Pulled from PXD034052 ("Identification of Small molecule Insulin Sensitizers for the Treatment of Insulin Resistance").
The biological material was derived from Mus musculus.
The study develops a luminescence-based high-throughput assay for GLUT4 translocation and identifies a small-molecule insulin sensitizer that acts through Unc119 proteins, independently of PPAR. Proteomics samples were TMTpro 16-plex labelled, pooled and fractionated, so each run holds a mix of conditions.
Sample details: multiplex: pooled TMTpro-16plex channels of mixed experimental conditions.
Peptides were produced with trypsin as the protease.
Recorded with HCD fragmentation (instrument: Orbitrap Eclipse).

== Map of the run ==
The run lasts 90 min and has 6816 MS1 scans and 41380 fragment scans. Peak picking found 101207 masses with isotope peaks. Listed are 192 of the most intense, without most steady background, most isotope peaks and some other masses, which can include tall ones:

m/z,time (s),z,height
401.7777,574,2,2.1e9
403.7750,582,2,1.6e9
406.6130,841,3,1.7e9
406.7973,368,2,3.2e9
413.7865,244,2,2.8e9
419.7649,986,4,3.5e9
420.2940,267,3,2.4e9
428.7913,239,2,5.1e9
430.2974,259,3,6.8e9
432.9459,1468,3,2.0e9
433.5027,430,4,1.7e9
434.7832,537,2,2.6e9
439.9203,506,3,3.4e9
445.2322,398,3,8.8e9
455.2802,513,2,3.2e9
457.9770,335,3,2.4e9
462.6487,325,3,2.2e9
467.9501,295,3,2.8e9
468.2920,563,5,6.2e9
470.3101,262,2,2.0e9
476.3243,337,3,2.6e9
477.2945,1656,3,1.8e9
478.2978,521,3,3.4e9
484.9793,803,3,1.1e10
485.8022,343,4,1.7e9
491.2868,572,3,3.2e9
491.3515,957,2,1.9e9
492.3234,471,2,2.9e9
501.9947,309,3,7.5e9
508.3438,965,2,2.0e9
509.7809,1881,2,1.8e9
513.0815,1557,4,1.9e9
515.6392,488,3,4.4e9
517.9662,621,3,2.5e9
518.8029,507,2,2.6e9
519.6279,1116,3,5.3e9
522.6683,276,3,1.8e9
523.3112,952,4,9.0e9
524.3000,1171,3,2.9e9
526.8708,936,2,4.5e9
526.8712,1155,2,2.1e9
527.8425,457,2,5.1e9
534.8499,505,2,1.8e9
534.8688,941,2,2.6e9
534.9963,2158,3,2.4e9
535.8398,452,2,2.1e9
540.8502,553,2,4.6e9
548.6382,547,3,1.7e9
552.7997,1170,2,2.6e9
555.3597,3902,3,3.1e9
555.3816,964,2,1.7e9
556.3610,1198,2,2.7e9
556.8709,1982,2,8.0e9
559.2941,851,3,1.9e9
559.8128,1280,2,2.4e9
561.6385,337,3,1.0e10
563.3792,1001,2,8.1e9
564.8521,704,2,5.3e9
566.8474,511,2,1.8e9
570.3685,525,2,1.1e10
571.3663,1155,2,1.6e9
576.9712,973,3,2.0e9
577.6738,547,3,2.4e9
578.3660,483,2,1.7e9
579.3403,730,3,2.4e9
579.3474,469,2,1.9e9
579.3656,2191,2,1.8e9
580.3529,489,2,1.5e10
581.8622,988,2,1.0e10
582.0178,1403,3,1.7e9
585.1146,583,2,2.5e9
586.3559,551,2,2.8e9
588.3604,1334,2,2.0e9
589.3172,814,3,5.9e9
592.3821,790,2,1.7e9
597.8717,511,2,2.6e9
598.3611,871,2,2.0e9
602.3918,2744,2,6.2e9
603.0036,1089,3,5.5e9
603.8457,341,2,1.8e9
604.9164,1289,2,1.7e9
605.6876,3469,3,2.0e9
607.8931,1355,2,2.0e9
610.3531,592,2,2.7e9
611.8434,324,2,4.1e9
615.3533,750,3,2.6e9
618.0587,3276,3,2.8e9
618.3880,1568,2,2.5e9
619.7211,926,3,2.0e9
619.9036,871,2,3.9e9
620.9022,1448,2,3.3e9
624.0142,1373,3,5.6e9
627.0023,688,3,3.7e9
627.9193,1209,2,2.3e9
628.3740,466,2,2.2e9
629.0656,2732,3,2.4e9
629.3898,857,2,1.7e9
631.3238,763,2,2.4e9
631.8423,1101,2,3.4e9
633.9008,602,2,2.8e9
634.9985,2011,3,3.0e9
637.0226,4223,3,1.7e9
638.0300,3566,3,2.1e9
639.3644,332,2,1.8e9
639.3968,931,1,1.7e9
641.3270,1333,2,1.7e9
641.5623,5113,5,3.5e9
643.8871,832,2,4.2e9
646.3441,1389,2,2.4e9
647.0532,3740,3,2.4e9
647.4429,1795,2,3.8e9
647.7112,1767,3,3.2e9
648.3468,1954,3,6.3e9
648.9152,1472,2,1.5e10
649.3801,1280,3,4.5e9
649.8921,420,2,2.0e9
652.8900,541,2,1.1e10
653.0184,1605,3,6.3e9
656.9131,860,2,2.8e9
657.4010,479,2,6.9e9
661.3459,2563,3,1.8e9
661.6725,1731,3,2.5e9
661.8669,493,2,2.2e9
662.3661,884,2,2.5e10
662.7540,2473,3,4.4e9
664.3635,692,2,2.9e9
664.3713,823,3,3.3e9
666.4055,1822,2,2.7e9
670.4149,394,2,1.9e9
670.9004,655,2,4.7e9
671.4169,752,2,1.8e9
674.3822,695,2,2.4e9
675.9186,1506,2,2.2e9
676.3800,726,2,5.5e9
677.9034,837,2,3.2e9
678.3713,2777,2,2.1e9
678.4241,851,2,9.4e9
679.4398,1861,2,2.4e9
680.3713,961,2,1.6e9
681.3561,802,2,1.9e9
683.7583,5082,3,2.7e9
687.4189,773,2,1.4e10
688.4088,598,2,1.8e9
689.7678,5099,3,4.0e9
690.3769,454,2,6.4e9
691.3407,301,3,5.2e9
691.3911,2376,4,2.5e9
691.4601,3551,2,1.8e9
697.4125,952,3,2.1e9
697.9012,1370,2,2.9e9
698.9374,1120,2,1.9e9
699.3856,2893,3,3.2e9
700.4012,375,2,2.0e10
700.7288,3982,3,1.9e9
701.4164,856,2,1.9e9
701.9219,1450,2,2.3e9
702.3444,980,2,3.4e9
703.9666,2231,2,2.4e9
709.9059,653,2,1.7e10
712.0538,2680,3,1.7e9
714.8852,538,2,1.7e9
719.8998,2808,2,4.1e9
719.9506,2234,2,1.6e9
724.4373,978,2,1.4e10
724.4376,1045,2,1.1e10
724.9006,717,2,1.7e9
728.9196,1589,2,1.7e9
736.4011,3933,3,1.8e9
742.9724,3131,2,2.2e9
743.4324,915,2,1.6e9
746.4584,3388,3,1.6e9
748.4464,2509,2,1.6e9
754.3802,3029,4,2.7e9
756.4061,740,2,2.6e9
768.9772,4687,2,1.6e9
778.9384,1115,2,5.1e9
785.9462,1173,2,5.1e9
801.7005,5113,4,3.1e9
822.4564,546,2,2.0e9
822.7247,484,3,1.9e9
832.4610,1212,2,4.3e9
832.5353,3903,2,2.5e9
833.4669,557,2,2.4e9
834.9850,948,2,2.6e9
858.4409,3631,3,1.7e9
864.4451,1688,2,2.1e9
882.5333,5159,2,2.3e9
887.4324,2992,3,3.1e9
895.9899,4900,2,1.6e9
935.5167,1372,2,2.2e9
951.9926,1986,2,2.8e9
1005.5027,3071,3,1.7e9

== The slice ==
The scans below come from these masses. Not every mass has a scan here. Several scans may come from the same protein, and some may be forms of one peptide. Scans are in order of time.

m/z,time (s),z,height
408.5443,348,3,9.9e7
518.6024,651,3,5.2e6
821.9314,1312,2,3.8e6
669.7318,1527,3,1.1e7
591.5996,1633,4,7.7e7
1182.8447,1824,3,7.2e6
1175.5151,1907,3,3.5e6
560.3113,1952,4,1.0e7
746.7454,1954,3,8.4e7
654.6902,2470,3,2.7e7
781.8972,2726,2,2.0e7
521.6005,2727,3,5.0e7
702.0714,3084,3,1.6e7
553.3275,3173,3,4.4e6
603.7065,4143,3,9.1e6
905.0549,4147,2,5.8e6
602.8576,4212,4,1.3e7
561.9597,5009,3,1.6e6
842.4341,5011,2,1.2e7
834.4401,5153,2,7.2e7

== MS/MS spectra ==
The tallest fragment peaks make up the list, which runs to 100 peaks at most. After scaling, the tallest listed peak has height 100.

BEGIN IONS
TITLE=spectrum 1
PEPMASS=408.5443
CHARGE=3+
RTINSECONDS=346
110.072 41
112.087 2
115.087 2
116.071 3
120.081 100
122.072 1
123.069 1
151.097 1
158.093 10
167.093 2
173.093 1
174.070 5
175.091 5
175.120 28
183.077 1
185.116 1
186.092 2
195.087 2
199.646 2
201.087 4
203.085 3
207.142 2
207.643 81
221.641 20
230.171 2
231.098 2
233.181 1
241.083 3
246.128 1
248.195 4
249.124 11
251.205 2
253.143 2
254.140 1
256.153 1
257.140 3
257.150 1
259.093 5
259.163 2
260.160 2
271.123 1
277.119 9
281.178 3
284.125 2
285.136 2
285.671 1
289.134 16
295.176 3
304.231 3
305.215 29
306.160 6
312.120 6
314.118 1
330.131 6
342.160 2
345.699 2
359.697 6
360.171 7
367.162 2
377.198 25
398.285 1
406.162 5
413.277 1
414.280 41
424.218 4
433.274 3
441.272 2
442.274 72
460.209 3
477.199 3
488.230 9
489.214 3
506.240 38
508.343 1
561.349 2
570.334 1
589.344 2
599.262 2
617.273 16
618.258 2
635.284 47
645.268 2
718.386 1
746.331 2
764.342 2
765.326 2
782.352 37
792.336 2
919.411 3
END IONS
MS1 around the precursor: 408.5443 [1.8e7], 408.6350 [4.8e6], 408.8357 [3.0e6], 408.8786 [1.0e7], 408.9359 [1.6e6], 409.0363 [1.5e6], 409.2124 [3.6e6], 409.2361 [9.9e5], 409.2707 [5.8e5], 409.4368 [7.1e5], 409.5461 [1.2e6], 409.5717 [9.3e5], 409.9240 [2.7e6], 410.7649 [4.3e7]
Call: [TMTpro]-HFEEAMR
ID confidence: 0.99
Other possibilities: none found
From: Transitional endoplasmic reticulum ATPase (Vcp, Q01853)
Explained peaks: 175.120 (y1) | 306.160 (y2) | 377.198 (y3) | 506.240 (y4) | 635.284 (y5) | 782.352 (y6) | 442.274 (b1) | 221.641 (b1 2+) | 589.344 (b2) | 295.176 (b2 2+) | 718.386 (b3) | 359.697 (b3 2+) | 424.218 (b4 2+) | 158.093 (y1-NH3) | 289.134 (y2-NH3) | 360.171 (y3-NH3) | 488.230 (y4-H2O) | 489.214 (y4-NH3) | 617.273 (y5-H2O) | 618.258 (y5-NH3) | 764.342 (y6-H2O) | 765.326 (y6-NH3) | 414.280 (a1) | 561.349 (a2) | 173.093 (int(EA-CO)) | 175.091 (int(AM-CO)) | 183.077 (int(EA-H2O)) | 201.087 (int(EA)) | 203.085 (int(AM)) | 231.098 (int(EE-CO)) | 241.083 (int(EE-H2O)) | 249.124 (int(FE-CO)) | 259.093 (int(EE)) | 277.119 (int(FE)) | 312.120 (int(EEA-H2O)) | 330.131 (int(EEA)) | 406.162 (int(FEE)) | 477.199 (int(FEEA)) | 110.072 (Imm-H) | 112.087 (Imm-R-NH3) | 120.081 (Imm-F) | 305.215 (intact tag)

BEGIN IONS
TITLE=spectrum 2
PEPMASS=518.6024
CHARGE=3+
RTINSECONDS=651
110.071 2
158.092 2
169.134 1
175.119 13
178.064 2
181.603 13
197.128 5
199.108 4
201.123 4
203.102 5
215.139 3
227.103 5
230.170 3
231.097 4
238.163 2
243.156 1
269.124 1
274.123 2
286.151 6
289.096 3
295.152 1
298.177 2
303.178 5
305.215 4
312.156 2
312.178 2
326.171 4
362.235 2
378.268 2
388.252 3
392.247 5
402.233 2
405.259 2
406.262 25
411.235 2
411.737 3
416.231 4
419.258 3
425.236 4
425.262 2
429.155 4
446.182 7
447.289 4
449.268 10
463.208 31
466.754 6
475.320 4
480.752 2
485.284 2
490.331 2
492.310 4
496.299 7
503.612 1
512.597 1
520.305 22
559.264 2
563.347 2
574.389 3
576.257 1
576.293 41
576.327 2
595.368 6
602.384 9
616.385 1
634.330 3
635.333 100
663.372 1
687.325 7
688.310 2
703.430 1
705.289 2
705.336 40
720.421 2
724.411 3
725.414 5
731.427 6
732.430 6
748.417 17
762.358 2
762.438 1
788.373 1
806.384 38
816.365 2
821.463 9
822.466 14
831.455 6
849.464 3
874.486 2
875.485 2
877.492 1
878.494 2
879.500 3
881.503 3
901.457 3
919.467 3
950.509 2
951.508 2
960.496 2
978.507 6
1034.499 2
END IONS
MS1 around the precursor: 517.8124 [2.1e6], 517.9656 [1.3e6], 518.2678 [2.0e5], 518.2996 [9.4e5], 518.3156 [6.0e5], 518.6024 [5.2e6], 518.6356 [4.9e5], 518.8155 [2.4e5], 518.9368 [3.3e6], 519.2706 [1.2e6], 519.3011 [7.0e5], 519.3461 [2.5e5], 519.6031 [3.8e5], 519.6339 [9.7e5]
Call: [TMTpro]-SGADLTEIC[Carbamidomethyl]QR
ID confidence: 0.99
Other possibilities: none found
From: Transitional endoplasmic reticulum ATPase (Vcp, Q01853)
Explained peaks: 175.119 (y1) | 303.178 (y2) | 463.208 (y3) | 576.293 (y4) | 705.336 (y5) | 806.384 (y6) | 919.467 (y7) | 1034.499 (y8) | 392.247 (b1) | 449.268 (b2) | 520.305 (b3) | 635.333 (b4) | 748.417 (b5) | 849.464 (b6) | 978.507 (b7) | 158.092 (y1-NH3) | 286.151 (y2-NH3) | 446.182 (y3-NH3) | 559.264 (y4-NH3) | 687.325 (y5-H2O) | 688.310 (y5-NH3) | 788.373 (y6-H2O) | 901.457 (y7-H2O) | 831.455 (b6-H2O) | 960.496 (b7-H2O) | 492.310 (a3) | 720.421 (a5) | 950.509 (a7) | 512.597 (p-H2O 3+) | 197.128 (int(LT-H2O)) | 203.102 (int(TE-CO)) | 215.139 (int(LT)) | 231.097 (int(TE)) | 274.123 (int(IC[Carbamidomethyl])) | 289.096 (int(C[Carbamidomethyl]Q)) | 305.215 (intact tag) | 951.508 (a7 isotope)

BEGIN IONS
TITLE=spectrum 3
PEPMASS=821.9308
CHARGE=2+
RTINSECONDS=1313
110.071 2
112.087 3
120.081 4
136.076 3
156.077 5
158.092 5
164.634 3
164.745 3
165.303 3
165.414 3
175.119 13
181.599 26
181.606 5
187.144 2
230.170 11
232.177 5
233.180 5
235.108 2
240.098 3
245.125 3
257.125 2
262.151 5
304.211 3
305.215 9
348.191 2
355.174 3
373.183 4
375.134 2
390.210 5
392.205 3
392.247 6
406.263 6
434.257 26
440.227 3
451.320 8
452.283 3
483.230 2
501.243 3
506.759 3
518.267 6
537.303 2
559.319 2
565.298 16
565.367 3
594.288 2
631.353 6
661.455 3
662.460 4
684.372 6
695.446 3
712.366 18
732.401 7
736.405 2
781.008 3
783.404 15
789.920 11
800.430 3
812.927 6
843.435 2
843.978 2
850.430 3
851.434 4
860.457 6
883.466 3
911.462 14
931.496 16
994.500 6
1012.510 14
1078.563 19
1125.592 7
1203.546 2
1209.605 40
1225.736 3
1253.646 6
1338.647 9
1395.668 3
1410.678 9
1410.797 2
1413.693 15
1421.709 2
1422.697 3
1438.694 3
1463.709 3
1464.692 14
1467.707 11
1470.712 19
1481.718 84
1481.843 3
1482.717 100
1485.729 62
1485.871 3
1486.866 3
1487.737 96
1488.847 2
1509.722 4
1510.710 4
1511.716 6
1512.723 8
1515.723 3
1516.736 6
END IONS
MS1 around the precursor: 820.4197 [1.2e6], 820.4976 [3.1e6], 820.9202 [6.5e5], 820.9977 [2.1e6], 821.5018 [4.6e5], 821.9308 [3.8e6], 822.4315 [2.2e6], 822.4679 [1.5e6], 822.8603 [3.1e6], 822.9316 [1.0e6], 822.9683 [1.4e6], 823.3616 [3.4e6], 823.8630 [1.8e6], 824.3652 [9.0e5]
Call: [TMTpro]-EMFAQTLQQSR
ID confidence: 0.99
Other possibilities: none found
From: Transitional endoplasmic reticulum ATPase (Vcp, Q01853)
Explained peaks: 175.119 (y1) | 262.151 (y2) | 390.210 (y3) | 518.267 (y4) | 631.353 (y5) | 732.401 (y6) | 860.457 (y7) | 931.496 (y8) | 1078.563 (y9) | 1209.605 (y10) | 434.257 (b1) | 565.298 (b2) | 712.366 (b3) | 783.404 (b4) | 911.462 (b5) | 1012.510 (b6) | 1125.592 (b7) | 1253.646 (b8) | 158.092 (y1-NH3) | 245.125 (y2-NH3) | 373.183 (y3-NH3) | 501.243 (y4-NH3) | 843.435 (y7-NH3) | 994.500 (b6-H2O) | 406.263 (a1) | 537.303 (a2) | 684.372 (a3) | 883.466 (a5) | 812.927 (p-H2O 2+) | 112.087 (Imm-R-NH3) | 120.081 (Imm-F) | 305.215 (intact tag)

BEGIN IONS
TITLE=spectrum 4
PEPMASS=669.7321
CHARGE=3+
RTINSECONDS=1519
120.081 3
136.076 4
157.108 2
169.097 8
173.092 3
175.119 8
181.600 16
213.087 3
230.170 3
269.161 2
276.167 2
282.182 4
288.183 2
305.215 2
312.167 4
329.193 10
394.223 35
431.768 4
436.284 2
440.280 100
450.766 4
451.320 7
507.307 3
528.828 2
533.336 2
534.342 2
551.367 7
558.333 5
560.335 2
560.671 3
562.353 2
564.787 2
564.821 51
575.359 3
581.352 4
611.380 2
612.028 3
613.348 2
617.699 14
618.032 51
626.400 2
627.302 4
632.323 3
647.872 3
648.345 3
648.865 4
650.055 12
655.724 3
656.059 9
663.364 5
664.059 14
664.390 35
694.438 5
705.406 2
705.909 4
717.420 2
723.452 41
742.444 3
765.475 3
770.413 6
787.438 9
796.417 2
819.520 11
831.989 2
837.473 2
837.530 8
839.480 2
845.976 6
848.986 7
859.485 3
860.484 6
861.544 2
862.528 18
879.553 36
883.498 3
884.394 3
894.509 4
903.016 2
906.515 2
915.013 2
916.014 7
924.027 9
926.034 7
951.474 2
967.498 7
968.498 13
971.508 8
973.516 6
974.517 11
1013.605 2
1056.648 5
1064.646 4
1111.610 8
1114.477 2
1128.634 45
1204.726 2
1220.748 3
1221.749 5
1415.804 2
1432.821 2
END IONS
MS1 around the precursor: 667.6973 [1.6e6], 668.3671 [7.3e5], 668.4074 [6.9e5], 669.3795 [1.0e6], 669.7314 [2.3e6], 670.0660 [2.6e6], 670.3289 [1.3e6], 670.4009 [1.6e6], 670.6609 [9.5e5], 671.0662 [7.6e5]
Call: [TMTpro]-NRPDIIDPAILRPGR
ID confidence: 0.80
Other possibilities: [TMTpro]-NRPDILDPALLRPGR (0.15); [TMTpro]-NRPDLLDPALLRPGR (0.05)
The sequence fits with Ile and with Leu.
From: Transitional endoplasmic reticulum ATPase (Vcp, Q01853) (or a close relative)
Explained peaks for the first candidate: 175.119 (y1) | 329.193 (y3) | 879.553 (y8) | 440.280 (y8 2+) | 1220.748 (y11) | 1432.821 (y13) | 575.359 (b2) | 288.183 (b2 2+) | 787.438 (b4) | 394.223 (b4 2+) | 450.766 (b5 2+) | 1013.605 (b6) | 507.307 (b6 2+) | 1128.634 (b7) | 564.821 (b7 2+) | 613.348 (b8 2+) | 648.865 (b9 2+) | 705.406 (b10 2+) | 157.108 (y1-H2O) | 312.167 (y3-NH3) | 581.352 (y5-NH3) | 694.438 (y6-NH3) | 765.475 (y7-NH3) | 862.528 (y8-NH3) | 431.768 (y8-NH3 2+) | 1415.804 (y13-NH3) | 558.333 (b2-NH3) | 770.413 (b4-NH3) | 883.498 (b5-NH3) | 1111.610 (b7-NH3) | 664.059 (p-NH3 3+) | 169.097 (int(PA)) | 213.087 (int(PD)) | 282.182 (int(PAI)) | 551.367 (int(PAILR)) | 305.215 (intact tag) | 705.909 (b10 2+ isotope) | 1221.749 (y11 isotope)

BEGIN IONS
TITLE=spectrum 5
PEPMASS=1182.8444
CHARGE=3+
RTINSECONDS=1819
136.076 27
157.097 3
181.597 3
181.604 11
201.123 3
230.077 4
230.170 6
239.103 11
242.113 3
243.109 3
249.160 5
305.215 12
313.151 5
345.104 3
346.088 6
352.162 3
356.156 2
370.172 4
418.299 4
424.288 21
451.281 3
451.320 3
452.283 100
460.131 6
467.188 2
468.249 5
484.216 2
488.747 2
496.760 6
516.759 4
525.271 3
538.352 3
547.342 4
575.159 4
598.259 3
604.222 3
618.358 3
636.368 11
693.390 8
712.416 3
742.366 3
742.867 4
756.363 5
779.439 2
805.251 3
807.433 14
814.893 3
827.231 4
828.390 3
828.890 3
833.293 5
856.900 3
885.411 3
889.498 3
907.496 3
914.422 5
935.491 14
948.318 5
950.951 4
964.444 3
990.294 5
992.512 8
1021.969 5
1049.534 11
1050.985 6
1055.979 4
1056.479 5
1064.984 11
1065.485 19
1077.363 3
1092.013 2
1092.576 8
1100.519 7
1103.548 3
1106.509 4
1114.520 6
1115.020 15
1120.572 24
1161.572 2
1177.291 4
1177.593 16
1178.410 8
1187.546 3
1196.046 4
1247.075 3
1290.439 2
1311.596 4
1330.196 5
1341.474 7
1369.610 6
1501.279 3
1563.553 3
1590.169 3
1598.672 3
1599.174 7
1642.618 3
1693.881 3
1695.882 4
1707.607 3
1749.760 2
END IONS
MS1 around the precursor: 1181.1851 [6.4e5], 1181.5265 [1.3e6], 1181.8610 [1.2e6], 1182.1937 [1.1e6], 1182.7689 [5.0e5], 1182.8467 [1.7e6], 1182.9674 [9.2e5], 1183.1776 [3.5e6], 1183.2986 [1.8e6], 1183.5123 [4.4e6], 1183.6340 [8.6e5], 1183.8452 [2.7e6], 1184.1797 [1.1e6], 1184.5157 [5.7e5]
Call: [TMTpro]-FPSGNQGGAGPSQGSGGGTGGSVYTEDNDDDLYG, carrying a sodium ion in place of a proton (+21.982 Da) at an undetermined site
ID confidence: 0.40
Other possibilities: none found
From: Transitional endoplasmic reticulum ATPase (Vcp, Q01853), if the peptide is right
Explained peaks: 239.103 (y2) | 604.222 (y5) | 833.293 (y7) | 948.318 (y8) | 1077.363 (y9) | 1178.410 (y10) | 1341.474 (y11) | 452.283 (b1) | 636.368 (b3) | 693.390 (b4) | 807.433 (b5) | 935.491 (b6) | 992.512 (b7) | 1049.534 (b8) | 1120.572 (b9) | 1177.593 (b10) | 618.358 (b3-H2O) | 1103.548 (b9-NH3) | 424.288 (a1) | 779.439 (a5) | 907.496 (a6) | 1092.576 (a9) | 230.077 (int(DN)) | 242.113 (int(PSG)) | 243.109 (int(NQ)) | 313.151 (int(PSQ)) | 345.104 (int(DND)) | 356.156 (int(PSGN)) | 370.172 (int(GPSQ)) | 484.216 (int(PSGNQ)) | 136.076 (Imm-Y) | 305.215 (intact tag)

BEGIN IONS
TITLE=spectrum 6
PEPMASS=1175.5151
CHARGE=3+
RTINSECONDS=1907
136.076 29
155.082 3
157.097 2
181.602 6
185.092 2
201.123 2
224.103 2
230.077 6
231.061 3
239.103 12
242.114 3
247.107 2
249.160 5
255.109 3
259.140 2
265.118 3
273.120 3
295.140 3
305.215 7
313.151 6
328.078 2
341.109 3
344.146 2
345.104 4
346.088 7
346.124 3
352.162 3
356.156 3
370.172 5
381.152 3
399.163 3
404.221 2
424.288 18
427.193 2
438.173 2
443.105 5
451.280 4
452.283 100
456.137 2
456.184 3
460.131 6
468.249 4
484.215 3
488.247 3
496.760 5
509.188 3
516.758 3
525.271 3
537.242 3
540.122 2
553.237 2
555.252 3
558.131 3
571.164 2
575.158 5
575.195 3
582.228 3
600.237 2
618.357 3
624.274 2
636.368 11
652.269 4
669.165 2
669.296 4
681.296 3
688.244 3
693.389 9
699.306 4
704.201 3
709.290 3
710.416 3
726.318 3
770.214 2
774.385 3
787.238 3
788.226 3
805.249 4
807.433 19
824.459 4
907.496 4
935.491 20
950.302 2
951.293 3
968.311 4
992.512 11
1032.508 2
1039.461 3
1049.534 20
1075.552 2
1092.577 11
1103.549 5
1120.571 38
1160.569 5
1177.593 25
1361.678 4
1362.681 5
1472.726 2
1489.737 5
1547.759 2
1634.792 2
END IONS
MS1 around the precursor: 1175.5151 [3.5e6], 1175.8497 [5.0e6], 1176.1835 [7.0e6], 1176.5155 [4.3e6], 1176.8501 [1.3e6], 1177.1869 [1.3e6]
Call: [TMTpro]-FPSGNQGGAGPSQGSGGGTGGSVYTEDNDDDLYG
ID confidence: 0.90
Other possibilities: none found
From: Transitional endoplasmic reticulum ATPase (Vcp, Q01853)
Explained peaks: 239.103 (y2) | 452.283 (b1) | 636.368 (b3) | 693.389 (b4) | 807.433 (b5) | 935.491 (b6) | 992.512 (b7) | 1049.534 (b8) | 1120.571 (b9) | 1177.593 (b10) | 1361.678 (b12) | 1489.737 (b13) | 618.357 (b3-H2O) | 1032.508 (b8-NH3) | 1103.549 (b9-NH3) | 1160.569 (b10-NH3) | 424.288 (a1) | 907.496 (a6) | 1092.577 (a9) | 155.082 (int(GP)) | 157.097 (int(PS-CO)) | 185.092 (int(PS)) | 224.103 (int(PSG-H2O)) | 230.077 (int(DN)) | 231.061 (int(DD)) | 242.114 (int(PSG)) | 247.107 (int(YT-H2O)) | 255.109 (int(SQG-H2O)) | 265.118 (int(YT)) | 273.120 (int(SQG)) | 295.140 (int(PSQ-H2O)) | 313.151 (int(PSQ)) | 344.146 (int(DDL)) | 345.104 (int(DND)) | 346.088 (int(DDD)) | 346.124 (int(TED)) | 356.156 (int(PSGN)) | 370.172 (int(GPSQ)) | 460.131 (int(DNDD)) | 484.215 (int(PSGNQ)) | 509.188 (int(YTED)) | 136.076 (Imm-Y) | 305.215 (intact tag) | 1362.681 (b12 isotope)

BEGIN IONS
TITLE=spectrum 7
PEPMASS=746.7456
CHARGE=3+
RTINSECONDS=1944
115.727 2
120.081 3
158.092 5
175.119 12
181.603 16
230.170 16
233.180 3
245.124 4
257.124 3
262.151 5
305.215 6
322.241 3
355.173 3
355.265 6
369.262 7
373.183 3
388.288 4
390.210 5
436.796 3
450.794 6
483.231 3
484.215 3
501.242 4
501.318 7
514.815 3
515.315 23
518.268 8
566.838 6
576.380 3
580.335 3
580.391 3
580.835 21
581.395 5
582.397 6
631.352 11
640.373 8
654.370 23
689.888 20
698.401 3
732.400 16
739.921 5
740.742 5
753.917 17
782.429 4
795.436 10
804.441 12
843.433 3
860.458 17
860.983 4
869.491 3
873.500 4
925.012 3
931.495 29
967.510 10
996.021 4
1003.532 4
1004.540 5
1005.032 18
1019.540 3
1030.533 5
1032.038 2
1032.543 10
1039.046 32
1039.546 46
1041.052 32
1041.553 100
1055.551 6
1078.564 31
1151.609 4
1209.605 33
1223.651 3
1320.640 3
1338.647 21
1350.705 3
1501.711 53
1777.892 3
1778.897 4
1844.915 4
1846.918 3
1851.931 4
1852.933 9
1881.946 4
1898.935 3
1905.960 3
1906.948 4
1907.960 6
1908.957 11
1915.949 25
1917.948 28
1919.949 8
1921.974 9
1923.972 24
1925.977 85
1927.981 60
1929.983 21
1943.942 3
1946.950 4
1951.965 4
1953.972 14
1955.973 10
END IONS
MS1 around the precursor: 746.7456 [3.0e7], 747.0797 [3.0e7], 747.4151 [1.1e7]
Compared with scan 3, the neutral mass is about 595.37 Da heavier. Recurring here: scan 3's y3, y4, y5, y6, y7, y8, y9 and y10.
Call: [TMTpro]-K[TMTpro]YEMFAQTLQQSR
ID confidence: 0.99
Other possibilities: none found
From: Transitional endoplasmic reticulum ATPase (Vcp, Q01853)
Explained peaks: 175.119 (y1) | 262.151 (y2) | 390.210 (y3) | 518.268 (y4) | 631.352 (y5) | 732.400 (y6) | 860.458 (y7) | 931.495 (y8) | 1078.564 (y9) | 1209.605 (y10) | 1338.647 (y11) | 1501.711 (y12) | 369.262 (b1 2+) | 450.794 (b2 2+) | 515.315 (b3 2+) | 580.835 (b4 2+) | 654.370 (b5 2+) | 689.888 (b6 2+) | 753.917 (b7 2+) | 804.441 (b8 2+) | 860.983 (b9 2+) | 925.012 (b10 2+) | 158.092 (y1-NH3) | 245.124 (y2-NH3) | 373.183 (y3-NH3) | 501.242 (y4-NH3) | 843.433 (y7-NH3) | 1320.640 (y11-H2O) | 795.436 (b8-H2O 2+) | 740.742 (p-H2O 3+) | 120.081 (Imm-F) | 305.215 (intact tag)

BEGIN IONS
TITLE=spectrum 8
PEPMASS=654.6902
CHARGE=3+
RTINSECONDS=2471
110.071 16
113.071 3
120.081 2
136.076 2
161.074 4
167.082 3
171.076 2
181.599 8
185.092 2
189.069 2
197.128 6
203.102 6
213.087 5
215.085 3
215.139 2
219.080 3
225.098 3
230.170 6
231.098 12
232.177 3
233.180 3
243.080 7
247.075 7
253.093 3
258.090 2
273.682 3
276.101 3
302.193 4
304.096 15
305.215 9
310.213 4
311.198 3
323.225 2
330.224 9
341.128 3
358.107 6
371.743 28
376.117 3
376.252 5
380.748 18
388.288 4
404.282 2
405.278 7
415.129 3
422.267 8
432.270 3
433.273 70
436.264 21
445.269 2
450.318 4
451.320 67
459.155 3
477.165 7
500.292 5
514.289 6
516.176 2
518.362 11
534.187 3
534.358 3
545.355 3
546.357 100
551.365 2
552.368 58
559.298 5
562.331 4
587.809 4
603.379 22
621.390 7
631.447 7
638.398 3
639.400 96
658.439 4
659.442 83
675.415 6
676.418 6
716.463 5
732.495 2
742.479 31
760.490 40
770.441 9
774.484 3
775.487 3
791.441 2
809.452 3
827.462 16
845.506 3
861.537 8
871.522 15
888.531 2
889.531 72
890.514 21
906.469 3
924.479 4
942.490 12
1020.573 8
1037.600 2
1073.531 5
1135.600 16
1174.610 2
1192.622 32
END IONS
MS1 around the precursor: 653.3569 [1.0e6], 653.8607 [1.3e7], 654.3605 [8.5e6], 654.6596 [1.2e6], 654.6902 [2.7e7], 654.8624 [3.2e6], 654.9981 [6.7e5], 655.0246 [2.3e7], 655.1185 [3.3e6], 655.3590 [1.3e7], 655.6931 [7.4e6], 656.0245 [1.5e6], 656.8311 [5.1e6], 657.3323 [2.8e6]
Call: [TMTpro]-QILTEMDGMSTK[TMTpro]
ID confidence: 0.99
Other possibilities: none found
From: Transitional endoplasmic reticulum ATPase (Vcp, Q01853)
Explained peaks: 451.320 (y1) | 552.368 (y2) | 639.400 (y3) | 770.441 (y4) | 827.462 (y5) | 942.490 (y6) | 1073.531 (y7) | 433.273 (b1) | 546.357 (b2) | 659.442 (b3) | 760.490 (b4) | 889.531 (b5) | 1020.573 (b6) | 1135.600 (b7) | 1192.622 (b8) | 534.358 (y2-H2O) | 621.390 (y3-H2O) | 311.198 (y3-H2O 2+) | 809.452 (y5-H2O) | 924.479 (y6-H2O) | 742.479 (b4-H2O) | 871.522 (b5-H2O) | 1174.610 (b8-H2O) | 405.278 (a1) | 518.362 (a2) | 631.447 (a3) | 732.495 (a4) | 861.537 (a5) | 161.074 (int(GM-CO)) | 189.069 (int(GM)) | 197.128 (int(LT-H2O)) | 203.102 (int(TE-CO)) | 213.087 (int(TE-H2O)) | 215.139 (int(LT)) | 219.080 (int(MS)) | 231.098 (int(TE)) | 247.075 (int(MD)) | 258.090 (int(GMS-H2O)) | 276.101 (int(GMS)) | 304.096 (int(MDG)) | 358.107 (int(EMD-H2O)) | 376.117 (int(EMD)) | 477.165 (int(TEMD)) | 305.215 (intact tag)

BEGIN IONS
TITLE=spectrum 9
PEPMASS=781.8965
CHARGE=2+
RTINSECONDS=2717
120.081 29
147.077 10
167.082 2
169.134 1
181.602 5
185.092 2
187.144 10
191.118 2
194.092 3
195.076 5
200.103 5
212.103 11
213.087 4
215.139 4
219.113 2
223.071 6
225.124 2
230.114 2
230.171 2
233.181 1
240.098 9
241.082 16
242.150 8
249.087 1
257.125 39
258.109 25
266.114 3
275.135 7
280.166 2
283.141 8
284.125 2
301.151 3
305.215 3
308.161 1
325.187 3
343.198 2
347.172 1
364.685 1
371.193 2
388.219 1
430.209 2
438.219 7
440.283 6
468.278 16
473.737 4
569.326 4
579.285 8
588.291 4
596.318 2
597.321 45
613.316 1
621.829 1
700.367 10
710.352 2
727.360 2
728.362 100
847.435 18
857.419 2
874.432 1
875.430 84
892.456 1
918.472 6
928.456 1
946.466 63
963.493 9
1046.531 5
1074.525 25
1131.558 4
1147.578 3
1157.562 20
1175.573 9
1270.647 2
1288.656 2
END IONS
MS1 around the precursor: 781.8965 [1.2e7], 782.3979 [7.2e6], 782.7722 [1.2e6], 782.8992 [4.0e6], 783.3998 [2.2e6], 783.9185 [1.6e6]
Call: [TMTpro]-YEMFAQTLQQ
ID confidence: 0.99
Other possibilities: none found
From: Transitional endoplasmic reticulum ATPase (Vcp, Q01853)
Explained peaks: 147.077 (y1) | 275.135 (y2) | 388.219 (y3) | 468.278 (b1) | 597.321 (b2) | 728.362 (b3) | 875.430 (b4) | 946.466 (b5) | 1074.525 (b6) | 1175.573 (b7) | 1288.656 (b8) | 257.125 (y2-H2O) | 258.109 (y2-NH3) | 371.193 (y3-NH3) | 710.352 (b3-H2O) | 857.419 (b4-H2O) | 928.456 (b5-H2O) | 1157.562 (b7-H2O) | 1270.647 (b8-H2O) | 440.283 (a1) | 569.326 (a2) | 700.367 (a3) | 847.435 (a4) | 918.472 (a5) | 1046.531 (a6) | 1147.578 (a7) | 187.144 (int(TL-CO)) | 191.118 (int(FA-CO)) | 200.103 (int(AQ)) | 212.103 (int(QT-H2O)) | 215.139 (int(TL)) | 219.113 (int(FA)) | 230.114 (int(QT)) | 242.150 (int(LQ)) | 283.141 (int(AQT-H2O)) | 301.151 (int(AQT)) | 325.187 (int(QTL-H2O)) | 343.198 (int(QTL)) | 347.172 (int(FAQ)) | 120.081 (Imm-F) | 305.215 (intact tag)

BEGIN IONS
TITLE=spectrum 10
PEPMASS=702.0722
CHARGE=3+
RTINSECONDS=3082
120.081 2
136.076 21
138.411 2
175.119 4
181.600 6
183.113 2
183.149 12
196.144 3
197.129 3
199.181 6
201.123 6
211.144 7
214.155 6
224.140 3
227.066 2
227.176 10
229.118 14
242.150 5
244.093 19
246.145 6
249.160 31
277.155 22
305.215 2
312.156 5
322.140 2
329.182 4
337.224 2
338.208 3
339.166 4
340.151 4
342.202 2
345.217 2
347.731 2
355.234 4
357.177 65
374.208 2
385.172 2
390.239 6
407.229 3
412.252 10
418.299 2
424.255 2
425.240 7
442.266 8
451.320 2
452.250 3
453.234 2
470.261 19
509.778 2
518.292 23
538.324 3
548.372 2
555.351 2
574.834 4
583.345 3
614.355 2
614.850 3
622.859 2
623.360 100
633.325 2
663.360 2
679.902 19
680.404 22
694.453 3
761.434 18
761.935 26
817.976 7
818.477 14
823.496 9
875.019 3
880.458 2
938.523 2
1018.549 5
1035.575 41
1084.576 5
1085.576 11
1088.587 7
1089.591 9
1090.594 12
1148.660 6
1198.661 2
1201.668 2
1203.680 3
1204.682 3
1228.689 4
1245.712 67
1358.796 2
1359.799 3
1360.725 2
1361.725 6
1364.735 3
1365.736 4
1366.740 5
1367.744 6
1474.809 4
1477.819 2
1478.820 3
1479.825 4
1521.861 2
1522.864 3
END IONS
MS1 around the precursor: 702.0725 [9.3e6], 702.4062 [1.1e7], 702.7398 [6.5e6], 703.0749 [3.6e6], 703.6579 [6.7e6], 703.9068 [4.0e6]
Call: LDQLIYIPLPDEK[TMTpro]SR
ID confidence: 0.99
Other possibilities: none found
From: Transitional endoplasmic reticulum ATPase (Vcp, Q01853)
Explained peaks: 175.119 (y1) | 694.453 (y3) | 347.731 (y3 2+) | 823.496 (y4) | 412.252 (y4 2+) | 938.523 (y5) | 1035.575 (y6) | 518.292 (y6 2+) | 1148.660 (y7) | 574.834 (y7 2+) | 1245.712 (y8) | 623.360 (y8 2+) | 1358.796 (y9) | 679.902 (y9 2+) | 1521.861 (y10) | 761.434 (y10 2+) | 817.976 (y11 2+) | 229.118 (b2) | 357.177 (b3) | 470.261 (b4) | 583.345 (b5) | 1018.549 (y6-NH3) | 509.778 (y6-NH3 2+) | 1228.689 (y8-NH3) | 614.355 (y8-H2O 2+) | 614.850 (y8-NH3 2+) | 339.166 (b3-H2O) | 340.151 (b3-NH3) | 452.250 (b4-H2O) | 453.234 (b4-NH3) | 201.123 (a2) | 329.182 (a3) | 442.266 (a4) | 555.351 (a5) | 183.149 (int(IP-CO)) | 199.181 (int(LI-CO)) | 211.144 (int(IP)) | 214.155 (int(QL-CO)) | 227.176 (int(LI)) | 242.150 (int(QL)) | 244.093 (int(DQ)) | 249.160 (int(IY-CO)) | 277.155 (int(IY)) | 355.234 (int(QLI)) | 374.208 (int(YIP)) | 390.239 (int(LIY)) | 136.076 (Imm-Y) | 305.215 (intact tag) | 680.404 (y9 2+ isotope) | 761.935 (y10 2+ isotope) | 818.477 (y11 2+ isotope) | 1359.799 (y9 isotope) | 1522.864 (y10 isotope)

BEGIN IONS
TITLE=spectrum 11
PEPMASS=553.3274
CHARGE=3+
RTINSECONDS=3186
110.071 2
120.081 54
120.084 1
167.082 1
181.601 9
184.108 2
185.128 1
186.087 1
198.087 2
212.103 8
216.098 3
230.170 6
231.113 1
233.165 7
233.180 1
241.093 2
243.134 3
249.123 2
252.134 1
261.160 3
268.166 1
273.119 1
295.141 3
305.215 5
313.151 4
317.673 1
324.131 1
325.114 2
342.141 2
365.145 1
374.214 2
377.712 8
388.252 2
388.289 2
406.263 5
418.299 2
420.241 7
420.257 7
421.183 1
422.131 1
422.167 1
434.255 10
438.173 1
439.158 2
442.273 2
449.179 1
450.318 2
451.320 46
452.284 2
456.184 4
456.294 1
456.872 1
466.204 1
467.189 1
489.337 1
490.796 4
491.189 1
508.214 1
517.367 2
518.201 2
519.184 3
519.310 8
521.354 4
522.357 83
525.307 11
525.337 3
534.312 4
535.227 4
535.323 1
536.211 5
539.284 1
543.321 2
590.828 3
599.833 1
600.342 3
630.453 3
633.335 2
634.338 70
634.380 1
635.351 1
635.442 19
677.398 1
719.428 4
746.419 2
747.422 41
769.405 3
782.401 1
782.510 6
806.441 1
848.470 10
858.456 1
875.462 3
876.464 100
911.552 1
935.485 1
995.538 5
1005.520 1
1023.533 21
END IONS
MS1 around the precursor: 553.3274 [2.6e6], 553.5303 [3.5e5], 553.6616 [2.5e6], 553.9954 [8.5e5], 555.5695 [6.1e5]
Call: [TMTpro]-DVDLEFLAK[TMTpro]
ID confidence: 0.99
Other possibilities: none found
From: Transitional endoplasmic reticulum ATPase (Vcp, Q01853)
Explained peaks: 451.320 (y1) | 522.357 (y2) | 635.442 (y3) | 782.510 (y4) | 911.552 (y5) | 420.241 (b1) | 519.310 (b2) | 634.338 (b3) | 747.422 (b4) | 876.464 (b5) | 1023.533 (b6) | 858.456 (b5-H2O) | 1005.520 (b6-H2O) | 719.428 (a4) | 848.470 (a5) | 995.538 (a6) | 185.128 (int(LA)) | 233.165 (int(FL-CO)) | 243.134 (int(LE)) | 261.160 (int(FL)) | 120.081 (Imm-F) | 305.215 (intact tag)

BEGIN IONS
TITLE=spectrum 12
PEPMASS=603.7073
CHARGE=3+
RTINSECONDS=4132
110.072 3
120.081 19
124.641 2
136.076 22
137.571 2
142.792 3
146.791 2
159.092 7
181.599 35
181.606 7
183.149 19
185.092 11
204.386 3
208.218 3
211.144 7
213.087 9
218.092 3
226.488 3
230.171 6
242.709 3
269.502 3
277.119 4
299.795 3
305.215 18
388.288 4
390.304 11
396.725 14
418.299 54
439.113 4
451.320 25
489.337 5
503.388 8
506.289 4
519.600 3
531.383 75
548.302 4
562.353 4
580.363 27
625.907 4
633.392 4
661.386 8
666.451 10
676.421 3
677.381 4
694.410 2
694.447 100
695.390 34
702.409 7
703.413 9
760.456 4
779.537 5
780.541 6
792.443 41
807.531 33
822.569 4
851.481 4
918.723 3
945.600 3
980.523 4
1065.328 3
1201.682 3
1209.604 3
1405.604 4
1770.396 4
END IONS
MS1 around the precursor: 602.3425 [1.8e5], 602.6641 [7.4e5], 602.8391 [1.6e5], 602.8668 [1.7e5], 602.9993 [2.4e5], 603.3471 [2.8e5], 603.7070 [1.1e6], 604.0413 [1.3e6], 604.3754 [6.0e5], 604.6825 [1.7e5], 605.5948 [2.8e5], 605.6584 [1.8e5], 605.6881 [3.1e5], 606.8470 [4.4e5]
Call: [TMTpro]-LIYIPLPDEK[TMTpro]
ID confidence: 0.99
Other possibilities: none found
From: Transitional endoplasmic reticulum ATPase (Vcp, Q01853)
Explained peaks: 451.320 (y1) | 580.363 (y2) | 695.390 (y3) | 792.443 (y4) | 396.725 (y4 2+) | 418.299 (b1) | 531.383 (b2) | 694.447 (b3) | 807.531 (b4) | 562.353 (y2-H2O) | 677.381 (y3-H2O) | 390.304 (a1) | 503.388 (a2) | 666.451 (a3) | 779.537 (a4) | 183.149 (int(IP-CO)) | 185.092 (int(PD-CO)) | 211.144 (int(IP)) | 213.087 (int(PD)) | 136.076 (Imm-Y) | 305.215 (intact tag)

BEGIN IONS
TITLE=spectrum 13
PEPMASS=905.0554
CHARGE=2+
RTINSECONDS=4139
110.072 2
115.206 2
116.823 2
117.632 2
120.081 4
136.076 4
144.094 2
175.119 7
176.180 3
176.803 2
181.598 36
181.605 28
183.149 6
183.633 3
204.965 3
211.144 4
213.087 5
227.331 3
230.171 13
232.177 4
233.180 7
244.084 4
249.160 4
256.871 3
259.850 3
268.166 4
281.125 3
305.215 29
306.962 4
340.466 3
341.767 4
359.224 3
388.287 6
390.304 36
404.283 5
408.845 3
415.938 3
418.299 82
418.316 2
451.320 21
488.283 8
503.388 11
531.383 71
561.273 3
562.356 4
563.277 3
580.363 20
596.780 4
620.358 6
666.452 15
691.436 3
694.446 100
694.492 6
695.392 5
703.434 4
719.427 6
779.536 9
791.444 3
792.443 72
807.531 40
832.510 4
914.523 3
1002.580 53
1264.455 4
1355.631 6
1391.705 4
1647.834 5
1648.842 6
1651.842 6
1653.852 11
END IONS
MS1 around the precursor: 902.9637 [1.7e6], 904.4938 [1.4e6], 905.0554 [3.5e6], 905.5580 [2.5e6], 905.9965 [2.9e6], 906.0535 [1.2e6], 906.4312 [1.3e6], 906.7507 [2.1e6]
The same neutral mass as scan 12, at another charge and at about the same time. Shared peaks include scan 12's b1, b2, b3, b4, y1, y2, y3 and y4.
Call: [TMTpro]-LIYIPLPDEK[TMTpro]
ID confidence: 0.99
Other possibilities: none found
From: Transitional endoplasmic reticulum ATPase (Vcp, Q01853)
Explained peaks: 451.320 (y1) | 580.363 (y2) | 695.392 (y3) | 792.443 (y4) | 1002.580 (y6) | 418.299 (b1) | 531.383 (b2) | 694.446 (b3) | 807.531 (b4) | 562.356 (y2-H2O) | 390.304 (a1) | 503.388 (a2) | 666.452 (a3) | 779.536 (a4) | 183.149 (int(IP-CO)) | 211.144 (int(IP)) | 213.087 (int(PD)) | 136.076 (Imm-Y) | 305.215 (intact tag)

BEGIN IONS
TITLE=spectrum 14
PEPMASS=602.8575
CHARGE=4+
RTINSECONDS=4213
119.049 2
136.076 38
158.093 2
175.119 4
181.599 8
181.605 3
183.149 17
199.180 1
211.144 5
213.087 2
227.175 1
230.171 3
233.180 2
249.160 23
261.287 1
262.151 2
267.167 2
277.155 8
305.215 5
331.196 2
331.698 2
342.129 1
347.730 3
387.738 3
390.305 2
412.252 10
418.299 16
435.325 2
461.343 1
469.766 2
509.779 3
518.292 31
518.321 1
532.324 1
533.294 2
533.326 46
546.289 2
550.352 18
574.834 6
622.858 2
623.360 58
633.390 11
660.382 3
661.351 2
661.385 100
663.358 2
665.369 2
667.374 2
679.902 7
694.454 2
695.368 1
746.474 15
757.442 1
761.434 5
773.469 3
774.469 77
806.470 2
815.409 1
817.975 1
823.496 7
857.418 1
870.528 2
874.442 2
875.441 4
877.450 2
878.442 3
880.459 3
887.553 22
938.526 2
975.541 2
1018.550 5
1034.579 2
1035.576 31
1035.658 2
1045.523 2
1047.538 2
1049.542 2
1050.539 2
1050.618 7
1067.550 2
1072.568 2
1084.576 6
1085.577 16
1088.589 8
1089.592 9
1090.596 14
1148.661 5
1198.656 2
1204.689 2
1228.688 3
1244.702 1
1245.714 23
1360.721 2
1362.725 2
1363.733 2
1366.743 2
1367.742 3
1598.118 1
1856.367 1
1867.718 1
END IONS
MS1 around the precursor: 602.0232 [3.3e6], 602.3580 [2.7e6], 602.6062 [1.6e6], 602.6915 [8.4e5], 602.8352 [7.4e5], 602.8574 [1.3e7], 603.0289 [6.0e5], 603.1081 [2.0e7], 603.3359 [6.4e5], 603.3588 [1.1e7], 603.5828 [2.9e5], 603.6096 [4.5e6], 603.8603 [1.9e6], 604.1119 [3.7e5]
Compared with scan 10, the neutral mass is about 304.21 Da heavier. Shared peaks include that scan's y6 2+, y7, y7 2+, y8, y8 2+, y9 2+, y10 2+ and y11 2+. Shifted by that mass: scan 10's b2 to 533.326, b3 to 661.385, b4 to 774.469, b5 to 887.553.
Call: [TMTpro]-LDQLIYIPLPDEK[TMTpro]SR
ID confidence: 0.99
Other possibilities: none found
From: Transitional endoplasmic reticulum ATPase (Vcp, Q01853)
Explained peaks: 175.119 (y1) | 262.151 (y2) | 694.454 (y3) | 347.730 (y3 2+) | 823.496 (y4) | 412.252 (y4 2+) | 938.526 (y5) | 469.766 (y5 2+) | 1035.576 (y6) | 518.292 (y6 2+) | 1148.661 (y7) | 574.834 (y7 2+) | 1245.714 (y8) | 623.360 (y8 2+) | 679.902 (y9 2+) | 761.434 (y10 2+) | 817.975 (y11 2+) | 418.299 (b1) | 533.326 (b2) | 661.385 (b3) | 774.469 (b4) | 887.553 (b5) | 1050.618 (b6) | 158.093 (y1-NH3) | 806.470 (y4-NH3) | 1018.550 (y6-NH3) | 509.779 (y6-NH3 2+) | 1228.688 (y8-NH3) | 757.442 (b4-NH3) | 870.528 (b5-NH3) | 390.305 (a1) | 633.390 (a3) | 746.474 (a4) | 183.149 (int(IP-CO)) | 199.180 (int(LI-CO)) | 211.144 (int(IP)) | 213.087 (int(PD)) | 227.175 (int(LI)) | 249.160 (int(IY-CO)) | 277.155 (int(IY)) | 342.129 (int(PDE)) | 136.076 (Imm-Y) | 305.215 (intact tag)

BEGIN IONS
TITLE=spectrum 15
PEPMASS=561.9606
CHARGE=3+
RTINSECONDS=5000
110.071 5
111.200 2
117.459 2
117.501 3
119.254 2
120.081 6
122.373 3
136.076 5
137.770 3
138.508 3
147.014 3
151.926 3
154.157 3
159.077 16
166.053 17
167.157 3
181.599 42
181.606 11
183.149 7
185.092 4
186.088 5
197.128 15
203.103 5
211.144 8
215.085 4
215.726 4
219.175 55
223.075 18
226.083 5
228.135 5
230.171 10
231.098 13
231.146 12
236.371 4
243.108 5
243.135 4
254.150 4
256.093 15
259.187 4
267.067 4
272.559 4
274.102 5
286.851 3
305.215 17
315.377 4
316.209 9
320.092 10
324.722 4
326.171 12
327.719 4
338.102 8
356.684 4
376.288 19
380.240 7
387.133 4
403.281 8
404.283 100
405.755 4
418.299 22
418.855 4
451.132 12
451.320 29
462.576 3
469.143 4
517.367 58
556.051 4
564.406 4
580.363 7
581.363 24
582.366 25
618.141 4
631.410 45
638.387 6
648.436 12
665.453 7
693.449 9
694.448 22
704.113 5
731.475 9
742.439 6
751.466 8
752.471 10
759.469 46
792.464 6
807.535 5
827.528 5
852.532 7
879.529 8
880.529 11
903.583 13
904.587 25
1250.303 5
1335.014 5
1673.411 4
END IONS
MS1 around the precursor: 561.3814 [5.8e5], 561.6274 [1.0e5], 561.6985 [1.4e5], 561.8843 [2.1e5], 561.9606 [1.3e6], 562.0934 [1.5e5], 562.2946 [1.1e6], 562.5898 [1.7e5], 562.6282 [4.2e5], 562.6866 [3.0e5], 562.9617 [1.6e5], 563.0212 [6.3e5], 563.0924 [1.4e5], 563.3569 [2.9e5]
Call: [TMTpro]-VINQILTEMDGM[Oxidation]
ID confidence: 0.99
Other possibilities: none found
From: Transitional endoplasmic reticulum ATPase (Vcp, Q01853)
Explained peaks: 166.053 (y1) | 223.075 (y2) | 338.102 (y3) | 469.143 (y4) | 404.283 (b1) | 517.367 (b2) | 631.410 (b3) | 759.469 (b4) | 159.077 (y2-CH4SO) | 274.102 (y3-CH4SO) | 320.092 (y3-H2O) | 451.132 (y4-H2O) | 742.439 (b4-NH3) | 376.288 (a1) | 731.475 (a4) | 305.215 (intact tag)

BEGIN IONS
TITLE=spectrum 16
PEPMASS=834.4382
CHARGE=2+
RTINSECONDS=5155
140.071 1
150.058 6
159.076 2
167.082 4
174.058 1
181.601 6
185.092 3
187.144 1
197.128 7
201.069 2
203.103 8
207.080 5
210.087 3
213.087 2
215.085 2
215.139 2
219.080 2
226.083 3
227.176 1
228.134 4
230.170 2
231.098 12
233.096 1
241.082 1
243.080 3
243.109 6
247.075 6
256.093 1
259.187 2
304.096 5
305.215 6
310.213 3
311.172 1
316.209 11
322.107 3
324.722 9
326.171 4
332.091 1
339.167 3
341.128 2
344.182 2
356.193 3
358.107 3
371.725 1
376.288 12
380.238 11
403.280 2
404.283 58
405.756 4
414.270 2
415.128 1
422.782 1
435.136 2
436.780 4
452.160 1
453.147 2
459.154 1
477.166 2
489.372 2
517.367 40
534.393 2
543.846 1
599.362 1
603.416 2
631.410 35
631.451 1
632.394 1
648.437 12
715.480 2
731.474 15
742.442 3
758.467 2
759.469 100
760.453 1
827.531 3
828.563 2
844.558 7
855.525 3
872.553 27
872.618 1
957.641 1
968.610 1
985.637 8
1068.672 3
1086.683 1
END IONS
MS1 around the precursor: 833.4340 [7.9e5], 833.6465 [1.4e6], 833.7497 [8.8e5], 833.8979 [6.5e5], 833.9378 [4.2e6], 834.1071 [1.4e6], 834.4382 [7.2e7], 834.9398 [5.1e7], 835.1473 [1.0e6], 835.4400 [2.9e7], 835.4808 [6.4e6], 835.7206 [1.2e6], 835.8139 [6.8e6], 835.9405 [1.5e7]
Compared with scan 15, the neutral mass is about 16.00 Da lighter. Recurring here: scan 15's b1, b2, b3 and b4. Shifted by that mass: scan 15's y1 to 150.058, y2 to 207.080, y3 to 322.107, y4 to 453.147.
Call: [TMTpro]-VINQILTEMDGM
ID confidence: 0.99
Other possibilities: none found
From: Transitional endoplasmic reticulum ATPase (Vcp, Q01853)
Explained peaks: 150.058 (y1) | 207.080 (y2) | 322.107 (y3) | 453.147 (y4) | 404.283 (b1) | 517.367 (b2) | 631.410 (b3) | 759.469 (b4) | 872.553 (b5) | 985.637 (b6) | 1086.683 (b7) | 304.096 (y3-H2O) | 435.136 (y4-H2O) | 742.442 (b4-NH3) | 855.525 (b5-NH3) | 968.610 (b6-NH3) | 1068.672 (b7-H2O) | 376.288 (a1) | 489.372 (a2) | 603.416 (a3) | 731.474 (a4) | 844.558 (a5) | 957.641 (a6) | 187.144 (int(LT-CO)) | 197.128 (int(LT-H2O)) | 203.103 (int(TE-CO)) | 213.087 (int(TE-H2O)) | 215.139 (int(LT)) | 219.080 (int(MD-CO)) | 227.176 (int(IL)) | 228.134 (int(IN)) | 231.098 (int(TE)) | 243.109 (int(NQ)) | 247.075 (int(MD)) | 326.171 (int(LTE-H2O)) | 344.182 (int(LTE)) | 356.193 (int(INQ)) | 477.166 (int(TEMD)) | 305.215 (intact tag)

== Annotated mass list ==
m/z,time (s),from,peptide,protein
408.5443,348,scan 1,[TMTpro]-HFEEAMR,Vcp
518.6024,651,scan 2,[TMTpro]-SGADLTEIC[Carbamidomethyl]QR,Vcp
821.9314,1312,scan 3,[TMTpro]-EMFAQTLQQSR,Vcp
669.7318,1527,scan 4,[TMTpro]-NRPDIIDPAILRPGR (I or L uncertain),Vcp (or a close relative)
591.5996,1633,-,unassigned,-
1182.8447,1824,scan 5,"[TMTpro]-FPSGNQGGAGPSQGSGGGTGGSVYTEDNDDDLYG, carrying a sodium ion in place of a proton (+21.982 Da) at an undetermined site (only a guess)","Vcp, if the peptide is right"
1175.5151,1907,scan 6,[TMTpro]-FPSGNQGGAGPSQGSGGGTGGSVYTEDNDDDLYG,Vcp
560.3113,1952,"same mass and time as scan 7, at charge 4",[TMTpro]-K[TMTpro]YEMFAQTLQQSR,Vcp
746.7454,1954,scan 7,[TMTpro]-K[TMTpro]YEMFAQTLQQSR,Vcp
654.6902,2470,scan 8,[TMTpro]-QILTEMDGMSTK[TMTpro],Vcp
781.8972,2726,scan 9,[TMTpro]-YEMFAQTLQQ,Vcp
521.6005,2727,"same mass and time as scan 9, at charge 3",[TMTpro]-YEMFAQTLQQ,Vcp
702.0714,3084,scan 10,LDQLIYIPLPDEK[TMTpro]SR,Vcp
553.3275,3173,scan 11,[TMTpro]-DVDLEFLAK[TMTpro],Vcp
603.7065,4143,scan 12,[TMTpro]-LIYIPLPDEK[TMTpro],Vcp
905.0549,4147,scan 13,[TMTpro]-LIYIPLPDEK[TMTpro],Vcp
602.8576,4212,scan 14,[TMTpro]-LDQLIYIPLPDEK[TMTpro]SR,Vcp
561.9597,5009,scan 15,[TMTpro]-VINQILTEMDGM[Oxidation],Vcp
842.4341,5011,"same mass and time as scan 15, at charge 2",[TMTpro]-VINQILTEMDGM[Oxidation],Vcp
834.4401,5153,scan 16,[TMTpro]-VINQILTEMDGM,Vcp

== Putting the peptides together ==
- Scans 1, 2, 3, 4, 6, 7, 8, 9, 10, 11, 12, 13, 14, 15 and 16: 12 peptides of Transitional endoplasmic reticulum ATPase (Vcp, Q01853). These scans cover residues 600-614, 624-653, 669-677, 683-693, 735-741, 754-766 and 773-806 of its 806 residues. 1 of the peptides could also come from a close relative. Scan 5 may belong here too.